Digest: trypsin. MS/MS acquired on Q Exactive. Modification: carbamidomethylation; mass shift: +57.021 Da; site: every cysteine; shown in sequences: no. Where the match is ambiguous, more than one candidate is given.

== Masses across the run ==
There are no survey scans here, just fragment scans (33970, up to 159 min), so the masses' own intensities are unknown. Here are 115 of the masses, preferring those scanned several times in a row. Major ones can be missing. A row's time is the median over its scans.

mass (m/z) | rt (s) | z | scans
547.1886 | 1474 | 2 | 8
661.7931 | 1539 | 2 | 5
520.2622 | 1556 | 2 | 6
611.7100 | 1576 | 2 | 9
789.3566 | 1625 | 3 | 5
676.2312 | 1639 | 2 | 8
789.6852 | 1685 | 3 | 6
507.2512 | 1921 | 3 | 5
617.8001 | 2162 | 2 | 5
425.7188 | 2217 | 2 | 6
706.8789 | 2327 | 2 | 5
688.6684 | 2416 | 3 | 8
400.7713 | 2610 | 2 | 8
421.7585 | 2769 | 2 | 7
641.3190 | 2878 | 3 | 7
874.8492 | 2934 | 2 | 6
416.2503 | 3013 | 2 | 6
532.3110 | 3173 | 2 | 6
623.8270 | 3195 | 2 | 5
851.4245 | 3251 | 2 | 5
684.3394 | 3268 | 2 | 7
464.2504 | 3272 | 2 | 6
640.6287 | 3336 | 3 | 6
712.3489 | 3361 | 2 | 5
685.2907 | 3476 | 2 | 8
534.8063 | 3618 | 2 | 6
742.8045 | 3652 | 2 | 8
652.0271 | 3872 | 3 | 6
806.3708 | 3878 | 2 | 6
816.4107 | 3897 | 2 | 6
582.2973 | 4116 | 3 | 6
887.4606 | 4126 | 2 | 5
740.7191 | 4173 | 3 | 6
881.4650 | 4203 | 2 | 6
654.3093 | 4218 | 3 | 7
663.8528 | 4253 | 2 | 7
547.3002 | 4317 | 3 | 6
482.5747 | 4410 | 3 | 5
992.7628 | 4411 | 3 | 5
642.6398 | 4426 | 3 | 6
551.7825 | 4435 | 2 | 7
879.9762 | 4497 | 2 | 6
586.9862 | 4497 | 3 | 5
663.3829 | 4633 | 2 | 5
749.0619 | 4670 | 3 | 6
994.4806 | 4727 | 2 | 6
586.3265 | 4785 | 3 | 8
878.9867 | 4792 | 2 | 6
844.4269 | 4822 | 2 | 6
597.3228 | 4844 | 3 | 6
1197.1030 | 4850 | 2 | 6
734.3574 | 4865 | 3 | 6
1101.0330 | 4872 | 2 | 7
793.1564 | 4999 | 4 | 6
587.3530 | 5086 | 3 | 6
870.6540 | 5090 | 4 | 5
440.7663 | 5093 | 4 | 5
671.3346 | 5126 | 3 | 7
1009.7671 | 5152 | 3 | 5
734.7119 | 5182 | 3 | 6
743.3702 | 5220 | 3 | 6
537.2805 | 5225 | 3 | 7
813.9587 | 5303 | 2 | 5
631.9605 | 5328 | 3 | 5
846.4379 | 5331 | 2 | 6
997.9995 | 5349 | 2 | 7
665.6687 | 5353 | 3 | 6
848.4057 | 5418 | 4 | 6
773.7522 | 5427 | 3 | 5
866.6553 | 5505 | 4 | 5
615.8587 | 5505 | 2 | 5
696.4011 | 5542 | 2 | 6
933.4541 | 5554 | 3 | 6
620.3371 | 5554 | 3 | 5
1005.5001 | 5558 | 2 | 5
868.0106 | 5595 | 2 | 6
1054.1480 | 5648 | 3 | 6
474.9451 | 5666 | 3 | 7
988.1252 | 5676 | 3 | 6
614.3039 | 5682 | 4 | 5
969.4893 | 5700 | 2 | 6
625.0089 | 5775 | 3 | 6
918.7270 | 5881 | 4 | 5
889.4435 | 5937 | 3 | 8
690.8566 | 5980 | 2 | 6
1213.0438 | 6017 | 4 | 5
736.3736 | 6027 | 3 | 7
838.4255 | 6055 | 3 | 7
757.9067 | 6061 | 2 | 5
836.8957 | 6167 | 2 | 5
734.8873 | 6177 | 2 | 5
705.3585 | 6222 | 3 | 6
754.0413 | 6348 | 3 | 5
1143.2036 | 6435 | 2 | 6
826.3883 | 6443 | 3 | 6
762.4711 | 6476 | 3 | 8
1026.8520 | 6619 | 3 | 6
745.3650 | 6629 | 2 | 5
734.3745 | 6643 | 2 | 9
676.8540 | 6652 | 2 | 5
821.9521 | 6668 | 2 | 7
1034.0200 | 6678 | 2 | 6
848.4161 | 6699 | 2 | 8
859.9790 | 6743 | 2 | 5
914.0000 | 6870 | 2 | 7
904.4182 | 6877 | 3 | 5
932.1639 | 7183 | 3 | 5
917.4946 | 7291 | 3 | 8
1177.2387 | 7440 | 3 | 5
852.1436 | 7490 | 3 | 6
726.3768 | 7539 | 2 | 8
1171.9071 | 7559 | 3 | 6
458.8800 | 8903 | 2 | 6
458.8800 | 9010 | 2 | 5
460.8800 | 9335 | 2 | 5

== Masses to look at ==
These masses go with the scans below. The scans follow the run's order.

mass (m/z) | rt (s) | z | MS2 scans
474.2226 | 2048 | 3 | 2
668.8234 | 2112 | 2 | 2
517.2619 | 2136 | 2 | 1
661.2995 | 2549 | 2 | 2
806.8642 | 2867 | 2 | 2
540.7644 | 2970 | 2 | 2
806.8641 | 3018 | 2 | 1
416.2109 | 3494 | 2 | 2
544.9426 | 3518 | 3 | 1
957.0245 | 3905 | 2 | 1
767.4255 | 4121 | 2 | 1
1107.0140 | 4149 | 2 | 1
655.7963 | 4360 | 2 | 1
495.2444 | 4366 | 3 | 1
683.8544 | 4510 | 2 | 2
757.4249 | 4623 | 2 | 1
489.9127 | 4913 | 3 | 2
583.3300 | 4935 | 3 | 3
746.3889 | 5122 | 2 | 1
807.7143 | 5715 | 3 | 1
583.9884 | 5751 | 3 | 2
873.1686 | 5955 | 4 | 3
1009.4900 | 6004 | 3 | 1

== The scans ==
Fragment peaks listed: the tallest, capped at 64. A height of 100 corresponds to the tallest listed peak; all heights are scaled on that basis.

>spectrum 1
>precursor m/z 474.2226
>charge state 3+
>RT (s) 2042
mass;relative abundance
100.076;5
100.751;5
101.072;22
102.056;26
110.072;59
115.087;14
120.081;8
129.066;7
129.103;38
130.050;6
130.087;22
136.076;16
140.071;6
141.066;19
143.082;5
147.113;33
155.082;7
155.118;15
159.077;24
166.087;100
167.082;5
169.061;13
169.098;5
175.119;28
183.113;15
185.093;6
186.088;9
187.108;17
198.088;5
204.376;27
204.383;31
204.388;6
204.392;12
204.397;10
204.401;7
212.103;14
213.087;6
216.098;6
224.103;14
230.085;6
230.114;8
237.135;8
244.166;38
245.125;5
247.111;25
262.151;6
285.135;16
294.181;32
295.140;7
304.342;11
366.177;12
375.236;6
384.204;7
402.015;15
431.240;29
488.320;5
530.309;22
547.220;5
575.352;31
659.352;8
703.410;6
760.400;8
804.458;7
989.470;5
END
Best hit: VM[Oxidation]GQDNTEVHFK (confident)
Fragment ions: 101.072 immonium Q | 102.056 immonium E | 110.072 immonium H | 120.081 immonium F | 129.103 y(1)-H2O | 130.087 y(1)-NH3 | 147.113 y(1) | 183.113 b(2)-CH4SO | 247.111 b(2) | 294.181 y(2) | 366.177 EVH internal | 384.204 VHF internal | 431.240 y(3) | 530.309 y(4) | 547.220 b(5) | 659.352 y(5) | 760.400 y(6) | 989.470 y(8)

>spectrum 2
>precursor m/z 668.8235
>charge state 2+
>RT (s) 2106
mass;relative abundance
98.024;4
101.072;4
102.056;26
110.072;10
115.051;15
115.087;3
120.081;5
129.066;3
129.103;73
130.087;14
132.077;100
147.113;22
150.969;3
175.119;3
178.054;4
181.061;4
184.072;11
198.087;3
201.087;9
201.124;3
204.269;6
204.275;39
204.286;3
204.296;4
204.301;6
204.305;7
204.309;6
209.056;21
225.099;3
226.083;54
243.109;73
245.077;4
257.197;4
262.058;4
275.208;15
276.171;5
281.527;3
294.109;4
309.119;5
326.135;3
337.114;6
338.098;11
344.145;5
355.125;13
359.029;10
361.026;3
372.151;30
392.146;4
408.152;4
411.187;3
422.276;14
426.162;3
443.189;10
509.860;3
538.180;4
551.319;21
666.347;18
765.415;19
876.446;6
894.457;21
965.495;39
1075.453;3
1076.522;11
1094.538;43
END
Best hit: NQEAEVDEFKK (confident)
Fragment ions: 101.072 immonium Q | 102.056 immonium E | 120.081 immonium F | 129.103 y(1)-H2O | 130.087 y(1)-NH3 | 147.113 y(1) | 201.087 EA internal | 225.099 b(2)-H2O | 226.083 b(2)-NH3 | 243.109 b(2) | 245.077 DE internal | 257.197 y(2)-H2O | 275.208 y(2) | 276.171 FK internal | 326.135 EVD-H2O internal | 344.145 EVD internal | 355.125 b(3)-NH3 | 372.151 b(3) | 392.146 DEF internal | 422.276 y(3) | 426.162 b(4)-NH3 | 443.189 b(4) | 551.319 y(4) | 666.347 y(5) | 765.415 y(6) | 876.446 y(7)-H2O | 894.457 y(7) | 965.495 y(8) | 1076.522 y(9)-H2O | 1094.538 y(9)

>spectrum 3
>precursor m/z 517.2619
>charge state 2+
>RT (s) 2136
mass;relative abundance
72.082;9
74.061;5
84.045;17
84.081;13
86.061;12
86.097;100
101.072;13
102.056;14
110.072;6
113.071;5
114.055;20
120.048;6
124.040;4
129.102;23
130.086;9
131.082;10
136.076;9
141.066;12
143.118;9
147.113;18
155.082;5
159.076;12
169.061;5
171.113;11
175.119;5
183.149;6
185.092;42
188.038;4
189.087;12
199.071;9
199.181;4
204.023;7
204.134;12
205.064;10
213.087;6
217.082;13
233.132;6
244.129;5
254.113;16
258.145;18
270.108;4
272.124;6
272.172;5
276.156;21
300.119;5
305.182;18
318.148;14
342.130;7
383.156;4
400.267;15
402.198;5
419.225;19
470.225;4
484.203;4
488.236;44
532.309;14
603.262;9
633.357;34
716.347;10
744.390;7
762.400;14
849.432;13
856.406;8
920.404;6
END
Best hit: [Acetyl]-AASETLNTGK (confident)
Fragment ions: 74.061 immonium T | 84.045 immonium E-H2O | 84.081 immonium K-NH3 | 86.061 a(1) | 86.097 immonium L/I | 102.056 immonium E | 114.055 b(1) | 129.102 y(1)-H2O | 130.086 y(1)-NH3 | 131.082 AS-CO internal | 141.066 AS-H2O internal | 147.113 y(1) | 159.076 AS internal | 185.092 b(2) | 189.087 SE-CO internal | 199.071 SE-H2O internal | 204.134 y(2) | 217.082 SE internal | 244.129 a(3) | 254.113 b(3)-H2O | 258.145 y(5)-NH3²⁺ | 272.124 b(3) | 305.182 y(3) | 383.156 b(4)-H2O | 402.198 y(4)-NH3 | 419.225 y(4) | 484.203 b(5)-H2O | 532.309 y(5) | 633.357 y(6) | 744.390 y(7)-H2O | 762.400 y(7) | 849.432 y(8)

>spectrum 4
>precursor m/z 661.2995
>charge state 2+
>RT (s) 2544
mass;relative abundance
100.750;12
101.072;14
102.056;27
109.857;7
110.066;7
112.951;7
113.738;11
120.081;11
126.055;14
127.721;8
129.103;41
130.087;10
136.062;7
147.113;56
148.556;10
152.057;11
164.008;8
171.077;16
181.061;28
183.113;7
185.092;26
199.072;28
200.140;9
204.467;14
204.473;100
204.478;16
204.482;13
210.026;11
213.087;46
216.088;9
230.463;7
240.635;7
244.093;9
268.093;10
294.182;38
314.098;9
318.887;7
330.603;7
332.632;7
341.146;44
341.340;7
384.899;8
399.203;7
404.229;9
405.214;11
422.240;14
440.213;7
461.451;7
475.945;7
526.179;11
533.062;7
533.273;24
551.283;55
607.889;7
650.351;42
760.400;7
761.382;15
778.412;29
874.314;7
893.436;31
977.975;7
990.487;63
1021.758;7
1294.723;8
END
Best hit: ESDPDQVEQFK (confident)
Fragment ions: 101.072 immonium Q | 102.056 a(1) | 120.081 immonium F | 129.103 y(1)-H2O | 130.087 y(1)-NH3 | 147.113 y(1) | 185.092 DP-CO internal | 199.072 b(2)-H2O | 213.087 DP internal | 244.093 DQ internal | 294.182 y(2) | 314.098 b(3)-H2O | 341.146 PDQ internal | 404.229 y(3)-H2O | 405.214 y(3)-NH3 | 422.240 y(3) | 440.213 PDQV internal | 526.179 b(5)-H2O | 533.273 y(4)-H2O | 551.283 y(4) | 650.351 y(5) | 760.400 y(6)-H2O | 761.382 y(6)-NH3 | 778.412 y(6) | 893.436 y(7) | 990.487 y(8)

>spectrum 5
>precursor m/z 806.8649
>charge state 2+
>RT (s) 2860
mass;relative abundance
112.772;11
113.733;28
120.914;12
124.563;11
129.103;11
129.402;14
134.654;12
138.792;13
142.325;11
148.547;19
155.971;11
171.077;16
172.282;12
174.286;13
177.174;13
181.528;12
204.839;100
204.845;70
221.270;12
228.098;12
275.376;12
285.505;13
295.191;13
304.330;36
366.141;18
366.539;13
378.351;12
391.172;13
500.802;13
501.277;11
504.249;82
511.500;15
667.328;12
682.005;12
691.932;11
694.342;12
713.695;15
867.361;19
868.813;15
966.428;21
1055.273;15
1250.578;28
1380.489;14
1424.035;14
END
Best hit: SSSTGGGLVDM[Oxidation]TPEMK (fairly confident)
Fragment ions: 129.103 y(1)-H2O | 504.249 y(4) | 867.361 y(7) | 966.428 y(8) | 1250.578 y(12)

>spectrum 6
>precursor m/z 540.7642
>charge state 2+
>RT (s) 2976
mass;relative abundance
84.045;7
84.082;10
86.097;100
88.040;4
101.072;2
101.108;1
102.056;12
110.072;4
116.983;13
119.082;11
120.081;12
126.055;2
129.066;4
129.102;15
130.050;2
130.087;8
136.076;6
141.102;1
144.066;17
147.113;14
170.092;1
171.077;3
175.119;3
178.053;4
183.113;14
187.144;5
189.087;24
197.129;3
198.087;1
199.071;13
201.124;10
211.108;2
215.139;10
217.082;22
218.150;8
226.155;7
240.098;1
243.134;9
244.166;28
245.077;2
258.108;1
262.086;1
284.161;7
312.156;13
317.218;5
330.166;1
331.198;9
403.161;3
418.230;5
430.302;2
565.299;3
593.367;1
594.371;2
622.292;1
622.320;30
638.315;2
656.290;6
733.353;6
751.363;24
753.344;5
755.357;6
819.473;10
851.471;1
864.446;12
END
Best hit: DTLEGFSSPK (confident)
Fragment ions: 84.045 immonium E-H2O | 84.082 immonium K-NH3 | 86.097 immonium L/I | 88.040 a(1) | 101.108 immonium K | 102.056 immonium E | 120.081 immonium F | 129.102 y(1)-H2O | 130.087 y(1)-NH3 | 147.113 y(1) | 187.144 TL-CO internal | 189.087 a(2) | 197.129 TL-H2O internal | 199.071 b(2)-H2O | 215.139 TL internal | 217.082 b(2) | 226.155 y(2)-H2O | 243.134 LE internal | 244.166 y(2) | 312.156 b(3)-H2O | 330.166 b(3) | 331.198 y(3) | 418.230 y(4) | 565.299 y(5) | 622.320 y(6) | 733.353 y(7)-H2O | 751.363 y(7) | 864.446 y(8)

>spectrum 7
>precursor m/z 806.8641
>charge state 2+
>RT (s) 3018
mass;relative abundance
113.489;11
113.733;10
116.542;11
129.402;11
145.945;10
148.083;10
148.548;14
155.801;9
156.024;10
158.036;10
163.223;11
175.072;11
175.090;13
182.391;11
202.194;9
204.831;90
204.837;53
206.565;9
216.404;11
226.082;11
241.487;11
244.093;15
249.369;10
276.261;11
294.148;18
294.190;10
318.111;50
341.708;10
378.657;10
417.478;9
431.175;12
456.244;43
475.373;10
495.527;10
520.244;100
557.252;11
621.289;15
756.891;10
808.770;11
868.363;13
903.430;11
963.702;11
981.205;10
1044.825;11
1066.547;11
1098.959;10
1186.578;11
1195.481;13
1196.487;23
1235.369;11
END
Best hit: SSSTGGGLVDMTPEM[Oxidation]K (fairly confident)
Fragment ions: 175.072 b(2) | 244.093 b(3)-H2O | 294.148 y(2) | 456.244 y(4)-CH4SO | 520.244 y(4) | 621.289 y(5) | 1186.578 y(12)-CH4SO

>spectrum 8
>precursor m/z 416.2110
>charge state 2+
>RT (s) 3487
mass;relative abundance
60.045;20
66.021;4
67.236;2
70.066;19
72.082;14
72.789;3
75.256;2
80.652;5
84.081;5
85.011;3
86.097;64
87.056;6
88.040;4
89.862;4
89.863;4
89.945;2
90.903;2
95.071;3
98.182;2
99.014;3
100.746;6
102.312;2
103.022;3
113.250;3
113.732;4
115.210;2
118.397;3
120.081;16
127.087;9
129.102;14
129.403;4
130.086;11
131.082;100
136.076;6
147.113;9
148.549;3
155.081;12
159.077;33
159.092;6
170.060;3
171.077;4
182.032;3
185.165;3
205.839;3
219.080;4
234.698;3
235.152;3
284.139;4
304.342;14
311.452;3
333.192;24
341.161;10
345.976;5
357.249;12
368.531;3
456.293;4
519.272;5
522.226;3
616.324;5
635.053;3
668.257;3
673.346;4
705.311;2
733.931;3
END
Best hit: SAGPWWK (confident)
Fragment ions: 60.045 a(1) | 70.066 immonium P | 84.081 immonium K-NH3 | 127.087 GP-CO internal | 129.102 y(1)-H2O | 130.086 y(1)-NH3 | 131.082 a(2) | 147.113 y(1) | 155.081 GP internal | 159.077 b(2) | 159.092 immonium W | 284.139 PW internal | 333.192 y(2) | 341.161 GPW internal | 519.272 y(3) | 616.324 y(4) | 673.346 y(5)

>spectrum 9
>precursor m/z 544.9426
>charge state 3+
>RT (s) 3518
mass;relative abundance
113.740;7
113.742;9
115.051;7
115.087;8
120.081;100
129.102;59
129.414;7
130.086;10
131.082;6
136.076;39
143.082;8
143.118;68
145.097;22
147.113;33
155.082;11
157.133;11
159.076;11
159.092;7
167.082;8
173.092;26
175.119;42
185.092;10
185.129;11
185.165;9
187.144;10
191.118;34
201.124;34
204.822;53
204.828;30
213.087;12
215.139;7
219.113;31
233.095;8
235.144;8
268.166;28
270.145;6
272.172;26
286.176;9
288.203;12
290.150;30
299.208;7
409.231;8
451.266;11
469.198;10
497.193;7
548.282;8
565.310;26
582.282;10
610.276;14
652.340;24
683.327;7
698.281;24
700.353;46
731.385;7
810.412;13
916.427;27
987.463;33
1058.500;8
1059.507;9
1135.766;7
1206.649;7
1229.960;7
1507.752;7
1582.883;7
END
Best hit: ATIAAFAASEGYAHPR (confident)
Fragment ions: 120.081 immonium F | 136.076 immonium Y | 145.097 a(2) | 155.082 b(2)-H2O | 173.092 b(2) | 175.119 y(1) | 268.166 b(3)-H2O | 272.172 y(2) | 286.176 b(3) | 290.150 AAF internal | 409.231 y(3) | 683.327 y(6)-NH3 | 700.353 y(6) | 916.427 y(8) | 987.463 y(9) | 1058.500 y(10) | 1059.507 y(10)+i
Looks chimeric with: GGNMHLITGTSNYLR/3 at m/z 545.28, with 115.051 b(2) | 288.203 y(2) | 451.266 y(3) | 497.193 b(5) | 565.310 y(4) | 610.276 b(6) | 652.340 y(5) | 810.412 y(7)

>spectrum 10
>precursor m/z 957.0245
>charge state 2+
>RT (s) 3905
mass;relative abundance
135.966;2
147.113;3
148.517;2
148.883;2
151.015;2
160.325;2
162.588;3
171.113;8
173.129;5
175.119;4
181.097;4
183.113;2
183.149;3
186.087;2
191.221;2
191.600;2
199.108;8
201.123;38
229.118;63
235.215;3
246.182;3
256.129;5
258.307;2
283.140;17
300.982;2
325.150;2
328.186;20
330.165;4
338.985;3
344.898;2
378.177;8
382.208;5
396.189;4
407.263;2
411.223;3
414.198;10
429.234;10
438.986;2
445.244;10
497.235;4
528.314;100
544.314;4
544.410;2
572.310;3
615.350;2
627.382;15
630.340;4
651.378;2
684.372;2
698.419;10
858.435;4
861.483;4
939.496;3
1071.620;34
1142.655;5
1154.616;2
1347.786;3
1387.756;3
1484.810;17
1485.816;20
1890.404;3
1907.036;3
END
Best hit: VEVTPTGSAPIYAVPGQVK (confident)
Fragment ions: 147.113 y(1) | 171.113 AV internal | 181.097 TP-H2O internal | 186.087 GQ internal | 199.108 TP internal | 201.123 a(2) | 229.118 b(2) | 246.182 y(2) | 256.129 PTG internal | 283.140 PGQ internal | 328.186 b(3) | 330.165 EVT internal | 382.208 VPGQ internal | 411.223 b(4)-H2O | 414.198 PTGSA internal | 429.234 b(4) | 445.244 APIY internal | 528.314 y(5) | 544.314 PIYAV internal | 615.350 y(12)²⁺ | 627.382 y(6) | 698.419 y(7) | 861.483 y(8) | 1071.620 y(10) | 1142.655 y(11) | 1387.756 y(14) | 1484.810 y(15) | 1485.816 y(15)+i

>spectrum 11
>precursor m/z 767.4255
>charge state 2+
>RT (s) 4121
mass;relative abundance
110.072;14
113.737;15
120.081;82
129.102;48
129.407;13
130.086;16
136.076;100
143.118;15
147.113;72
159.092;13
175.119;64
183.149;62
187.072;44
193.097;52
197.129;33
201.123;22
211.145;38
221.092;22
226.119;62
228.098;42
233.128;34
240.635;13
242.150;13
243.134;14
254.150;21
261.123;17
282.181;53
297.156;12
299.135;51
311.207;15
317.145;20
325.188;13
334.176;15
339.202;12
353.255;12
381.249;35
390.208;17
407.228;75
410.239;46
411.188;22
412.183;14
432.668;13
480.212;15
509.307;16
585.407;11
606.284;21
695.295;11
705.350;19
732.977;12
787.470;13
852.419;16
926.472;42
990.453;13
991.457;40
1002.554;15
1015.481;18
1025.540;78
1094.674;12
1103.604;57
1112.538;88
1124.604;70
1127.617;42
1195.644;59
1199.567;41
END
Best hit: GAPLAVVTFRDPYK (confident)
Fragment ions: 120.081 immonium F | 129.102 y(1)-H2O | 130.086 y(1)-NH3 | 136.076 immonium Y | 147.113 y(1) | 226.119 b(3) | 282.181 APL internal | 311.207 a(4) | 339.202 b(4) | 381.249 PLAV internal | 407.228 y(3) | 410.239 b(5) | 509.307 b(6) | 926.472 y(7) | 1025.540 y(8) | 1124.604 y(9) | 1127.617 b(11) | 1195.644 y(10)

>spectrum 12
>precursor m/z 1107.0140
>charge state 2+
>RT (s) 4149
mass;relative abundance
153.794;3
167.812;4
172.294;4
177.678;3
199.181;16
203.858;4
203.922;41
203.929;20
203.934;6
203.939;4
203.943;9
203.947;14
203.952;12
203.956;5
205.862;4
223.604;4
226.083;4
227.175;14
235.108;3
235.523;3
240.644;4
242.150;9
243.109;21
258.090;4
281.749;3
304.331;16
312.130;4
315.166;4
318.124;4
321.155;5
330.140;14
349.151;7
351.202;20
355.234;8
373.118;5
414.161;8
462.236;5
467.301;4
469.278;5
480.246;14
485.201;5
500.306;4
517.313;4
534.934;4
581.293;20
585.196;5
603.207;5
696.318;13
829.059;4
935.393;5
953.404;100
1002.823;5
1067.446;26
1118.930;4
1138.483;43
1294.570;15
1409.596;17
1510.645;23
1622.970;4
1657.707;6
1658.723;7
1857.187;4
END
Best hit: ILQNSFTDGVANPCDTEGFK (confident)
Fragment ions: 199.181 a(2) | 227.175 b(2) | 235.108 SF internal | 242.150 LQ internal | 243.109 QN internal | 258.090 PC internal | 312.130 QNS-H2O internal | 330.140 QNS internal | 349.151 NSF internal | 351.202 y(3) | 355.234 b(3) | 373.118 PCD internal | 462.236 y(4)-H2O | 469.278 b(4) | 480.246 y(4) | 581.293 y(5) | 603.207 PCDTE internal | 696.318 y(6) | 935.393 y(8)-H2O | 953.404 y(8) | 1067.446 y(9) | 1138.483 y(10) | 1294.570 y(12) | 1409.596 y(13) | 1510.645 y(14) | 1657.707 y(15) | 1658.723 y(15)+i

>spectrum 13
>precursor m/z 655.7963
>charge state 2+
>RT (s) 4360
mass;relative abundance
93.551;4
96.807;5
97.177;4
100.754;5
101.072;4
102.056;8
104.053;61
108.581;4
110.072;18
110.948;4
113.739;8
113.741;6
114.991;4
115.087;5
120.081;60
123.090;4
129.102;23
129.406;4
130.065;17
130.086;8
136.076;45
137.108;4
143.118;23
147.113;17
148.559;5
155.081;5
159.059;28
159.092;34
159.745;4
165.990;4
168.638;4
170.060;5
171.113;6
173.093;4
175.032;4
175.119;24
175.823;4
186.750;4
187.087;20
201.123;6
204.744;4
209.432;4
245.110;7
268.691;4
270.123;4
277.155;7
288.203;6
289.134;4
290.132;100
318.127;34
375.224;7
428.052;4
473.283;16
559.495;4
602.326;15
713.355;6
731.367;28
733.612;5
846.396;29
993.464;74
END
Best hit: MWFDEEGQLR (confident)
Fragment ions: 101.072 immonium Q | 102.056 immonium E | 104.053 immonium M | 120.081 immonium F | 159.092 immonium W | 175.119 y(1) | 288.203 y(2) | 290.132 a(2) | 318.127 b(2) | 473.283 y(4) | 602.326 y(5) | 713.355 y(6)-H2O | 731.367 y(6) | 846.396 y(7) | 993.464 y(8)

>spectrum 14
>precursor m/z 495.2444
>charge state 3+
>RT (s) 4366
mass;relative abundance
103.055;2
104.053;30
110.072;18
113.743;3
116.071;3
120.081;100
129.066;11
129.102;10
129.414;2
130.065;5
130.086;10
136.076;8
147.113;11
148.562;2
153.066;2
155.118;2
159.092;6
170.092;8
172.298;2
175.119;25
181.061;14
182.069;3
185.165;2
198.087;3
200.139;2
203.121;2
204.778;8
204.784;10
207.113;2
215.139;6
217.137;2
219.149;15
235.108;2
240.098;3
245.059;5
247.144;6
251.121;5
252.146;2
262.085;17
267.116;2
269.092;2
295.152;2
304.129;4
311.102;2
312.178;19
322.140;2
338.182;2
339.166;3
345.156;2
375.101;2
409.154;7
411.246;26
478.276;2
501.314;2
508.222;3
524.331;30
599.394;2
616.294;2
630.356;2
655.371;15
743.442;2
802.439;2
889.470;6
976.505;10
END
Best hit: NM[Oxidation]FVSSFMLVHR (confident)
Fragment ions: 104.053 immonium M | 110.072 immonium H | 120.081 immonium F | 175.119 y(1) | 198.087 b(2)-CH4SO | 207.113 SF-CO internal | 219.149 FV-CO internal | 235.108 SF internal | 245.059 b(2)-NH3 | 247.144 FV internal | 262.085 b(2) | 295.152 y(2)-NH3 | 304.129 SSF-H2O internal | 312.178 y(2) | 322.140 SSF internal | 345.156 b(3)-CH4SO | 409.154 b(3) | 411.246 y(3) | 508.222 b(4) | 524.331 y(4) | 655.371 y(5) | 802.439 y(6) | 889.470 y(7) | 976.505 y(8)

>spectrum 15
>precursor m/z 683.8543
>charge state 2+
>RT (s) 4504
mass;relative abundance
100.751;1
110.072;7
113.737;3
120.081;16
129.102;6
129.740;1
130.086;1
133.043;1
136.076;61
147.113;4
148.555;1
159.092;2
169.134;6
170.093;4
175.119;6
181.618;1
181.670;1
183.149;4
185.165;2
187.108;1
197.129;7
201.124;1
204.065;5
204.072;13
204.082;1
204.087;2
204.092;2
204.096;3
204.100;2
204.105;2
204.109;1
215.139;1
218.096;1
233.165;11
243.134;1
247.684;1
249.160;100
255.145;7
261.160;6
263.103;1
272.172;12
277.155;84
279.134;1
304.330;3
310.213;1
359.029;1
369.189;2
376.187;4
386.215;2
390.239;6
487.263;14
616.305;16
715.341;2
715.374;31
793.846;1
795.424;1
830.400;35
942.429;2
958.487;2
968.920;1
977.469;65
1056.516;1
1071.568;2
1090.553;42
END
Best hit: IYIFDVETNPR (confident)
Fragment ions: 120.081 immonium F | 136.076 immonium Y | 175.119 y(1) | 233.165 IF-CO internal | 249.160 a(2) | 255.145 y(2)-NH3 | 261.160 IF internal | 263.103 FD internal | 272.172 y(2) | 277.155 b(2) | 369.189 y(3)-NH3 | 376.187 IFD internal | 386.215 y(3) | 390.239 b(3) | 487.263 y(4) | 616.305 y(5) | 715.374 y(6) | 830.400 y(7) | 977.469 y(8) | 1090.553 y(9)

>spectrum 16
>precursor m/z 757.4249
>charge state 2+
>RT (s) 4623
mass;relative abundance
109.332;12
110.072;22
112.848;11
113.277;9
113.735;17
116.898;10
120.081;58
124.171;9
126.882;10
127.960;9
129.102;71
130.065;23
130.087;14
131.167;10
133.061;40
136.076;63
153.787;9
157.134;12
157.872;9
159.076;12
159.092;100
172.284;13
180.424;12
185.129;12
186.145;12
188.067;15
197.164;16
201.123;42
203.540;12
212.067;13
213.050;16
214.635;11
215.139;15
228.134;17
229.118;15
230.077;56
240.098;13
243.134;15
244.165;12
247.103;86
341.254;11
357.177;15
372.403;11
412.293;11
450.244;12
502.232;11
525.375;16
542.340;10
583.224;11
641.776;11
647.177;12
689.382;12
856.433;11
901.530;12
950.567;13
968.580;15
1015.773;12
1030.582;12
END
Best hit: KVIAIVEQSWLNN (confident)
Fragment ions: 133.061 y(1) | 159.092 immonium W | 230.077 y(2)-NH3 | 247.103 y(2) | 341.254 b(3) | 357.177 VEQ internal | 412.293 b(4) | 525.375 b(5) | 950.567 b(9)-H2O | 968.580 b(9)

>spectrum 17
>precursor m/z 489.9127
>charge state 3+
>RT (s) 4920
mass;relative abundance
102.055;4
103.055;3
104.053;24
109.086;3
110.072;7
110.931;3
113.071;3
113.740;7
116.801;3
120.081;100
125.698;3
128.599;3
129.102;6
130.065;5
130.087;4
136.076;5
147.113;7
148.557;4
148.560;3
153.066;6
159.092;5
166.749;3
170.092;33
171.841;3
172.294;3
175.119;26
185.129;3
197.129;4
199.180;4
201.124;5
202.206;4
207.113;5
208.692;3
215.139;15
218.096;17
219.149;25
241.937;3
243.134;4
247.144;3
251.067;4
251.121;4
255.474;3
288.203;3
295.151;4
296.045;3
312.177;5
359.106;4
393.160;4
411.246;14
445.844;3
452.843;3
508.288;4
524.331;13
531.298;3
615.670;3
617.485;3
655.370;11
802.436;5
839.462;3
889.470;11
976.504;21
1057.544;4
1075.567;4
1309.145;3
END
Relative to scan 14, the neutral mass is about 16.00 Da lighter. Recurring here: that scan's y(1), y(2), y(3), y(4), y(5), y(6), y(7) and y(8). Shifted by that mass: that scan's b(3) to 393.160.
Best hit: NMFVSSFMLVHR (confident)
Fragment ions: 104.053 immonium M | 110.072 immonium H | 120.081 immonium F | 175.119 y(1) | 218.096 a(2) | 219.149 FV-CO internal | 247.144 FV internal | 295.151 y(2)-NH3 | 312.177 y(2) | 393.160 b(3) | 411.246 y(3) | 524.331 y(4) | 655.370 y(5) | 802.436 y(6) | 889.470 y(7) | 976.504 y(8) | 1075.567 y(9)

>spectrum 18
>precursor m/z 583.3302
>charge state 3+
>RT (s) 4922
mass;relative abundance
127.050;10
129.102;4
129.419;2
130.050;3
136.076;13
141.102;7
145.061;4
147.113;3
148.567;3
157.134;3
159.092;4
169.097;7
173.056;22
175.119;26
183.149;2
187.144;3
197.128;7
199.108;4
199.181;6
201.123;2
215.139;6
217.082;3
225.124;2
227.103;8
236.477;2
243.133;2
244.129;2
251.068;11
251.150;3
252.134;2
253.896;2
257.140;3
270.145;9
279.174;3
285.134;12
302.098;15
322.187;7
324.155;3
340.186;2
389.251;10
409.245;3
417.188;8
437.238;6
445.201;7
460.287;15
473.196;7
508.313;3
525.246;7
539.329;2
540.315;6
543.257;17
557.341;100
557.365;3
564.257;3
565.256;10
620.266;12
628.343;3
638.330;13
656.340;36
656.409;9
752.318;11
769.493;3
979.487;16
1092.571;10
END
Best hit: EYLHLPPEIVPATLR (confident)
Fragment ions: 136.076 immonium Y | 141.102 PA-CO internal | 169.097 PA internal | 175.119 y(1) | 187.144 TL-CO internal | 197.128 VP internal | 199.108 PE-CO internal | 215.139 TL internal | 225.124 EI-H2O internal | 227.103 PE internal | 243.133 EI internal | 251.150 LH internal | 252.134 PAT-H2O internal | 270.145 PAT internal | 279.174 y(5)²⁺ | 324.155 PPE internal | 340.186 PEI internal | 389.251 y(3) | 437.238 LPPE internal | 460.287 y(4) | 525.246 b(4)-H2O | 539.329 y(5)-H2O | 540.315 y(5)-NH3 | 543.257 b(4) | 557.341 y(5) | 628.343 a(5) | 638.330 b(5)-H2O | 656.340 b(5) | 656.409 y(6) | 769.493 y(7) | 979.487 b(8) | 1092.571 b(9)

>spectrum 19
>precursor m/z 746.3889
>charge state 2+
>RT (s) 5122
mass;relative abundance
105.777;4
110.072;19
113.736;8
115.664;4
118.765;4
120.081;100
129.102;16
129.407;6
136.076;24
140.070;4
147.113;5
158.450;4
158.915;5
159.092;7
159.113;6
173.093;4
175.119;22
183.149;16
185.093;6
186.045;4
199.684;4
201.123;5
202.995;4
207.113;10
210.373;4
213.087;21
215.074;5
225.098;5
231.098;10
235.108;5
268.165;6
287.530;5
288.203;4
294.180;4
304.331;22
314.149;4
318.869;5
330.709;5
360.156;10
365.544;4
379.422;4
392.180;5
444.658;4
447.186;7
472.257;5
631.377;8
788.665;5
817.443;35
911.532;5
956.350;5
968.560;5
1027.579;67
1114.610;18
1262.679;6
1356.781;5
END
Best hit: ETFSPLGEITEIR (confident)
Fragment ions: 120.081 immonium F | 175.119 y(1) | 185.093 SP internal | 207.113 FS-CO internal | 213.087 b(2)-H2O | 231.098 b(2) | 235.108 FS internal | 268.165 PLG internal | 288.203 y(2) | 360.156 b(3)-H2O | 447.186 b(4)-H2O | 631.377 y(5) | 817.443 y(7) | 1027.579 y(9) | 1114.610 y(10)

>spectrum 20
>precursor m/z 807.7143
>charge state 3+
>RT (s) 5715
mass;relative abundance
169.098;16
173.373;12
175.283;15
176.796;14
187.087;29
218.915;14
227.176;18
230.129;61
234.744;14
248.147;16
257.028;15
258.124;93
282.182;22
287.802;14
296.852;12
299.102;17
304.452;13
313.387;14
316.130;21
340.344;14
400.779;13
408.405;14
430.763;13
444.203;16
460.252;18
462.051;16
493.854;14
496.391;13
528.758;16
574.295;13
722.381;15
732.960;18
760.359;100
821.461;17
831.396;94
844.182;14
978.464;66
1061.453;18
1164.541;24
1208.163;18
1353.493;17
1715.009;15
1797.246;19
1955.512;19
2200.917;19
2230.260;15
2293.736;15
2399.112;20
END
Best hit: AWWEPALTSSQWFAGENGQQK (fairly confident)
Fragment ions: 169.098 PA internal | 230.129 a(2) | 258.124 b(2) | 282.182 PAL internal | 316.130 WE internal | 444.203 b(3) | 460.252 y(4) | 574.295 y(5) | 760.359 y(7) | 831.396 y(8) | 978.464 y(9) | 1164.541 y(10)

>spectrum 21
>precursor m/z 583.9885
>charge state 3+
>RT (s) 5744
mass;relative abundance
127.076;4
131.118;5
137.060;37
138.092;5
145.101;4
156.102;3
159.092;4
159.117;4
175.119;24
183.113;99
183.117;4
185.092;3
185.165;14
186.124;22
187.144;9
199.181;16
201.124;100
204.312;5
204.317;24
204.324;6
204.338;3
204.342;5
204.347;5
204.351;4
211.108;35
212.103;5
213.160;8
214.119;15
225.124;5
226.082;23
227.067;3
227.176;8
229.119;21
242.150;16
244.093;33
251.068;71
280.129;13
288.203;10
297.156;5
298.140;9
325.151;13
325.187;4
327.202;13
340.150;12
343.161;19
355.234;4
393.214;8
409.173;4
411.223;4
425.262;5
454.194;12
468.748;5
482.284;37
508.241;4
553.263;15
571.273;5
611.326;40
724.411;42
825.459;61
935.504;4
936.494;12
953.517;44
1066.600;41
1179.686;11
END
Best hit: EVENVILQTLEGHLR (confident)
Fragment ions: 175.119 y(1) | 185.165 VI-CO internal | 186.124 NV-CO internal | 199.181 IL-CO internal | 201.124 a(2) | 211.108 b(2)-H2O | 213.160 VI internal | 214.119 NV internal | 226.082 EN-H2O internal | 227.176 IL internal | 229.119 b(2) | 242.150 LQ internal | 244.093 EN internal | 288.203 y(2) | 325.151 VEN-H2O internal | 327.202 NVI internal | 340.150 b(3)-H2O | 343.161 VEN internal | 355.234 ILQ internal | 425.262 y(3) | 454.194 b(4)-H2O | 468.748 y(8)-NH3²⁺ | 482.284 y(4) | 553.263 b(5)-H2O | 571.273 b(5) | 611.326 y(5) | 724.411 y(6) | 825.459 y(7) | 935.504 y(8)-H2O | 936.494 y(8)-NH3 | 953.517 y(8) | 1066.600 y(9) | 1179.686 y(10)

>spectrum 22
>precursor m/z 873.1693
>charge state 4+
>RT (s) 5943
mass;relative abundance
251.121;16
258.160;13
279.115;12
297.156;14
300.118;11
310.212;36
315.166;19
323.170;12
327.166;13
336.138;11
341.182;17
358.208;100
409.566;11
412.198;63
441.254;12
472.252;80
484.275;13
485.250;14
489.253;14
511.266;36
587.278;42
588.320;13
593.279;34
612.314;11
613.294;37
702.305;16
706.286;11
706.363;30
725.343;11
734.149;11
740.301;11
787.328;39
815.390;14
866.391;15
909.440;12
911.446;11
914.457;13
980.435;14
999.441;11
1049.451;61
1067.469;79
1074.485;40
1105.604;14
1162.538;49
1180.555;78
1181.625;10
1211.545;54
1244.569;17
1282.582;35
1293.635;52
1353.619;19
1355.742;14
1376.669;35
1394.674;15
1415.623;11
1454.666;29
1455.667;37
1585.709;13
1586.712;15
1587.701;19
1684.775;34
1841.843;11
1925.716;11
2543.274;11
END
Best hit: LNNNHLCGGSLITPQWVMTAAHCVLDDNPNK (confident)
Fragment ions: 315.166 GGSL internal | 327.166 TPQ internal | 341.182 y(3)-NH3 | 358.208 y(3) | 412.198 PQW internal | 472.252 y(4) | 511.266 PQWV internal | 587.278 y(5) | 593.279 b(5) | 702.305 y(6) | 706.363 b(6) | 815.390 y(7) | 866.391 b(7) | 914.457 y(8) | 980.435 b(9) | 1049.451 b(10)-H2O | 1067.469 b(10) | 1074.485 y(9) | 1162.538 b(11)-H2O | 1180.555 b(11) | 1211.545 y(10) | 1282.582 y(11) | 1293.635 b(12) | 1353.619 y(12) | 1376.669 b(13)-H2O | 1394.674 b(13) | 1454.666 y(13) | 1455.667 y(13)+i | 1585.709 y(14) | 1586.712 y(14)+i | 1684.775 y(15)

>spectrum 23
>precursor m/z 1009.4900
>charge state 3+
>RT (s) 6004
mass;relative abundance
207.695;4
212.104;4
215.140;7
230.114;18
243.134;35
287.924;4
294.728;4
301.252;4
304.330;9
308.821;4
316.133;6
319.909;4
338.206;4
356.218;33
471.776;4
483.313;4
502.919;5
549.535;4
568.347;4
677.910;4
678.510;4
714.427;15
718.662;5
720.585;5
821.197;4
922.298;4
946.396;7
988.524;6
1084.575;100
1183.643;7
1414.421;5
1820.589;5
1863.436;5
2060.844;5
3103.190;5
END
Best hit: ELLYPGVEDYAMTMTQ[Deamidated]VPSADIQNIAR (tentative); ELLYPGVEDYAMTMTQVPSADIQNIAR as its M+1 isotope (doubtful)
Fragment ions under the best match: 215.140 a(2) | 243.134 b(2) | 338.206 b(3)-H2O | 356.218 b(3) | 714.427 y(6) | 1084.575 y(10) | 1183.643 y(11)

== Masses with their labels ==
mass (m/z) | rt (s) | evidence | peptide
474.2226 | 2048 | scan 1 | VM[Oxidation]GQDNTEVHFK
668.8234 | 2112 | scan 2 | NQEAEVDEFKK
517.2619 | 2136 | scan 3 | [Acetyl]-AASETLNTGK
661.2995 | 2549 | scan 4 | ESDPDQVEQFK
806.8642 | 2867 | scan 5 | SSSTGGGLVDM[Oxidation]TPEMK
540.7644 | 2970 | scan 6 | DTLEGFSSPK
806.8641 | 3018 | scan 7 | SSSTGGGLVDMTPEM[Oxidation]K
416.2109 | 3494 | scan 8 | SAGPWWK
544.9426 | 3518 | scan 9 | ATIAAFAASEGYAHPR
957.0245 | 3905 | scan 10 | VEVTPTGSAPIYAVPGQVK
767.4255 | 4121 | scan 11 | GAPLAVVTFRDPYK
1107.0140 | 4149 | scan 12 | ILQNSFTDGVANPCDTEGFK
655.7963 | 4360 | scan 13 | MWFDEEGQLR
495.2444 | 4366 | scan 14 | NM[Oxidation]FVSSFMLVHR
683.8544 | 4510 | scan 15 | IYIFDVETNPR
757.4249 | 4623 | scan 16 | KVIAIVEQSWLNN
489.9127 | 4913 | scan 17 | NMFVSSFMLVHR
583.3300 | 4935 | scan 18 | EYLHLPPEIVPATLR
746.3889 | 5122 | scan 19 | ETFSPLGEITEIR
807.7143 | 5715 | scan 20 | AWWEPALTSSQWFAGENGQQK
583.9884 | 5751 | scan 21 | EVENVILQTLEGHLR
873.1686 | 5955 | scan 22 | LNNNHLCGGSLITPQWVMTAAHCVLDDNPNK
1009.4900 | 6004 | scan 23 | ELLYPGVEDYAMTMTQ[Deamidated]VPSADIQNIAR (only a guess)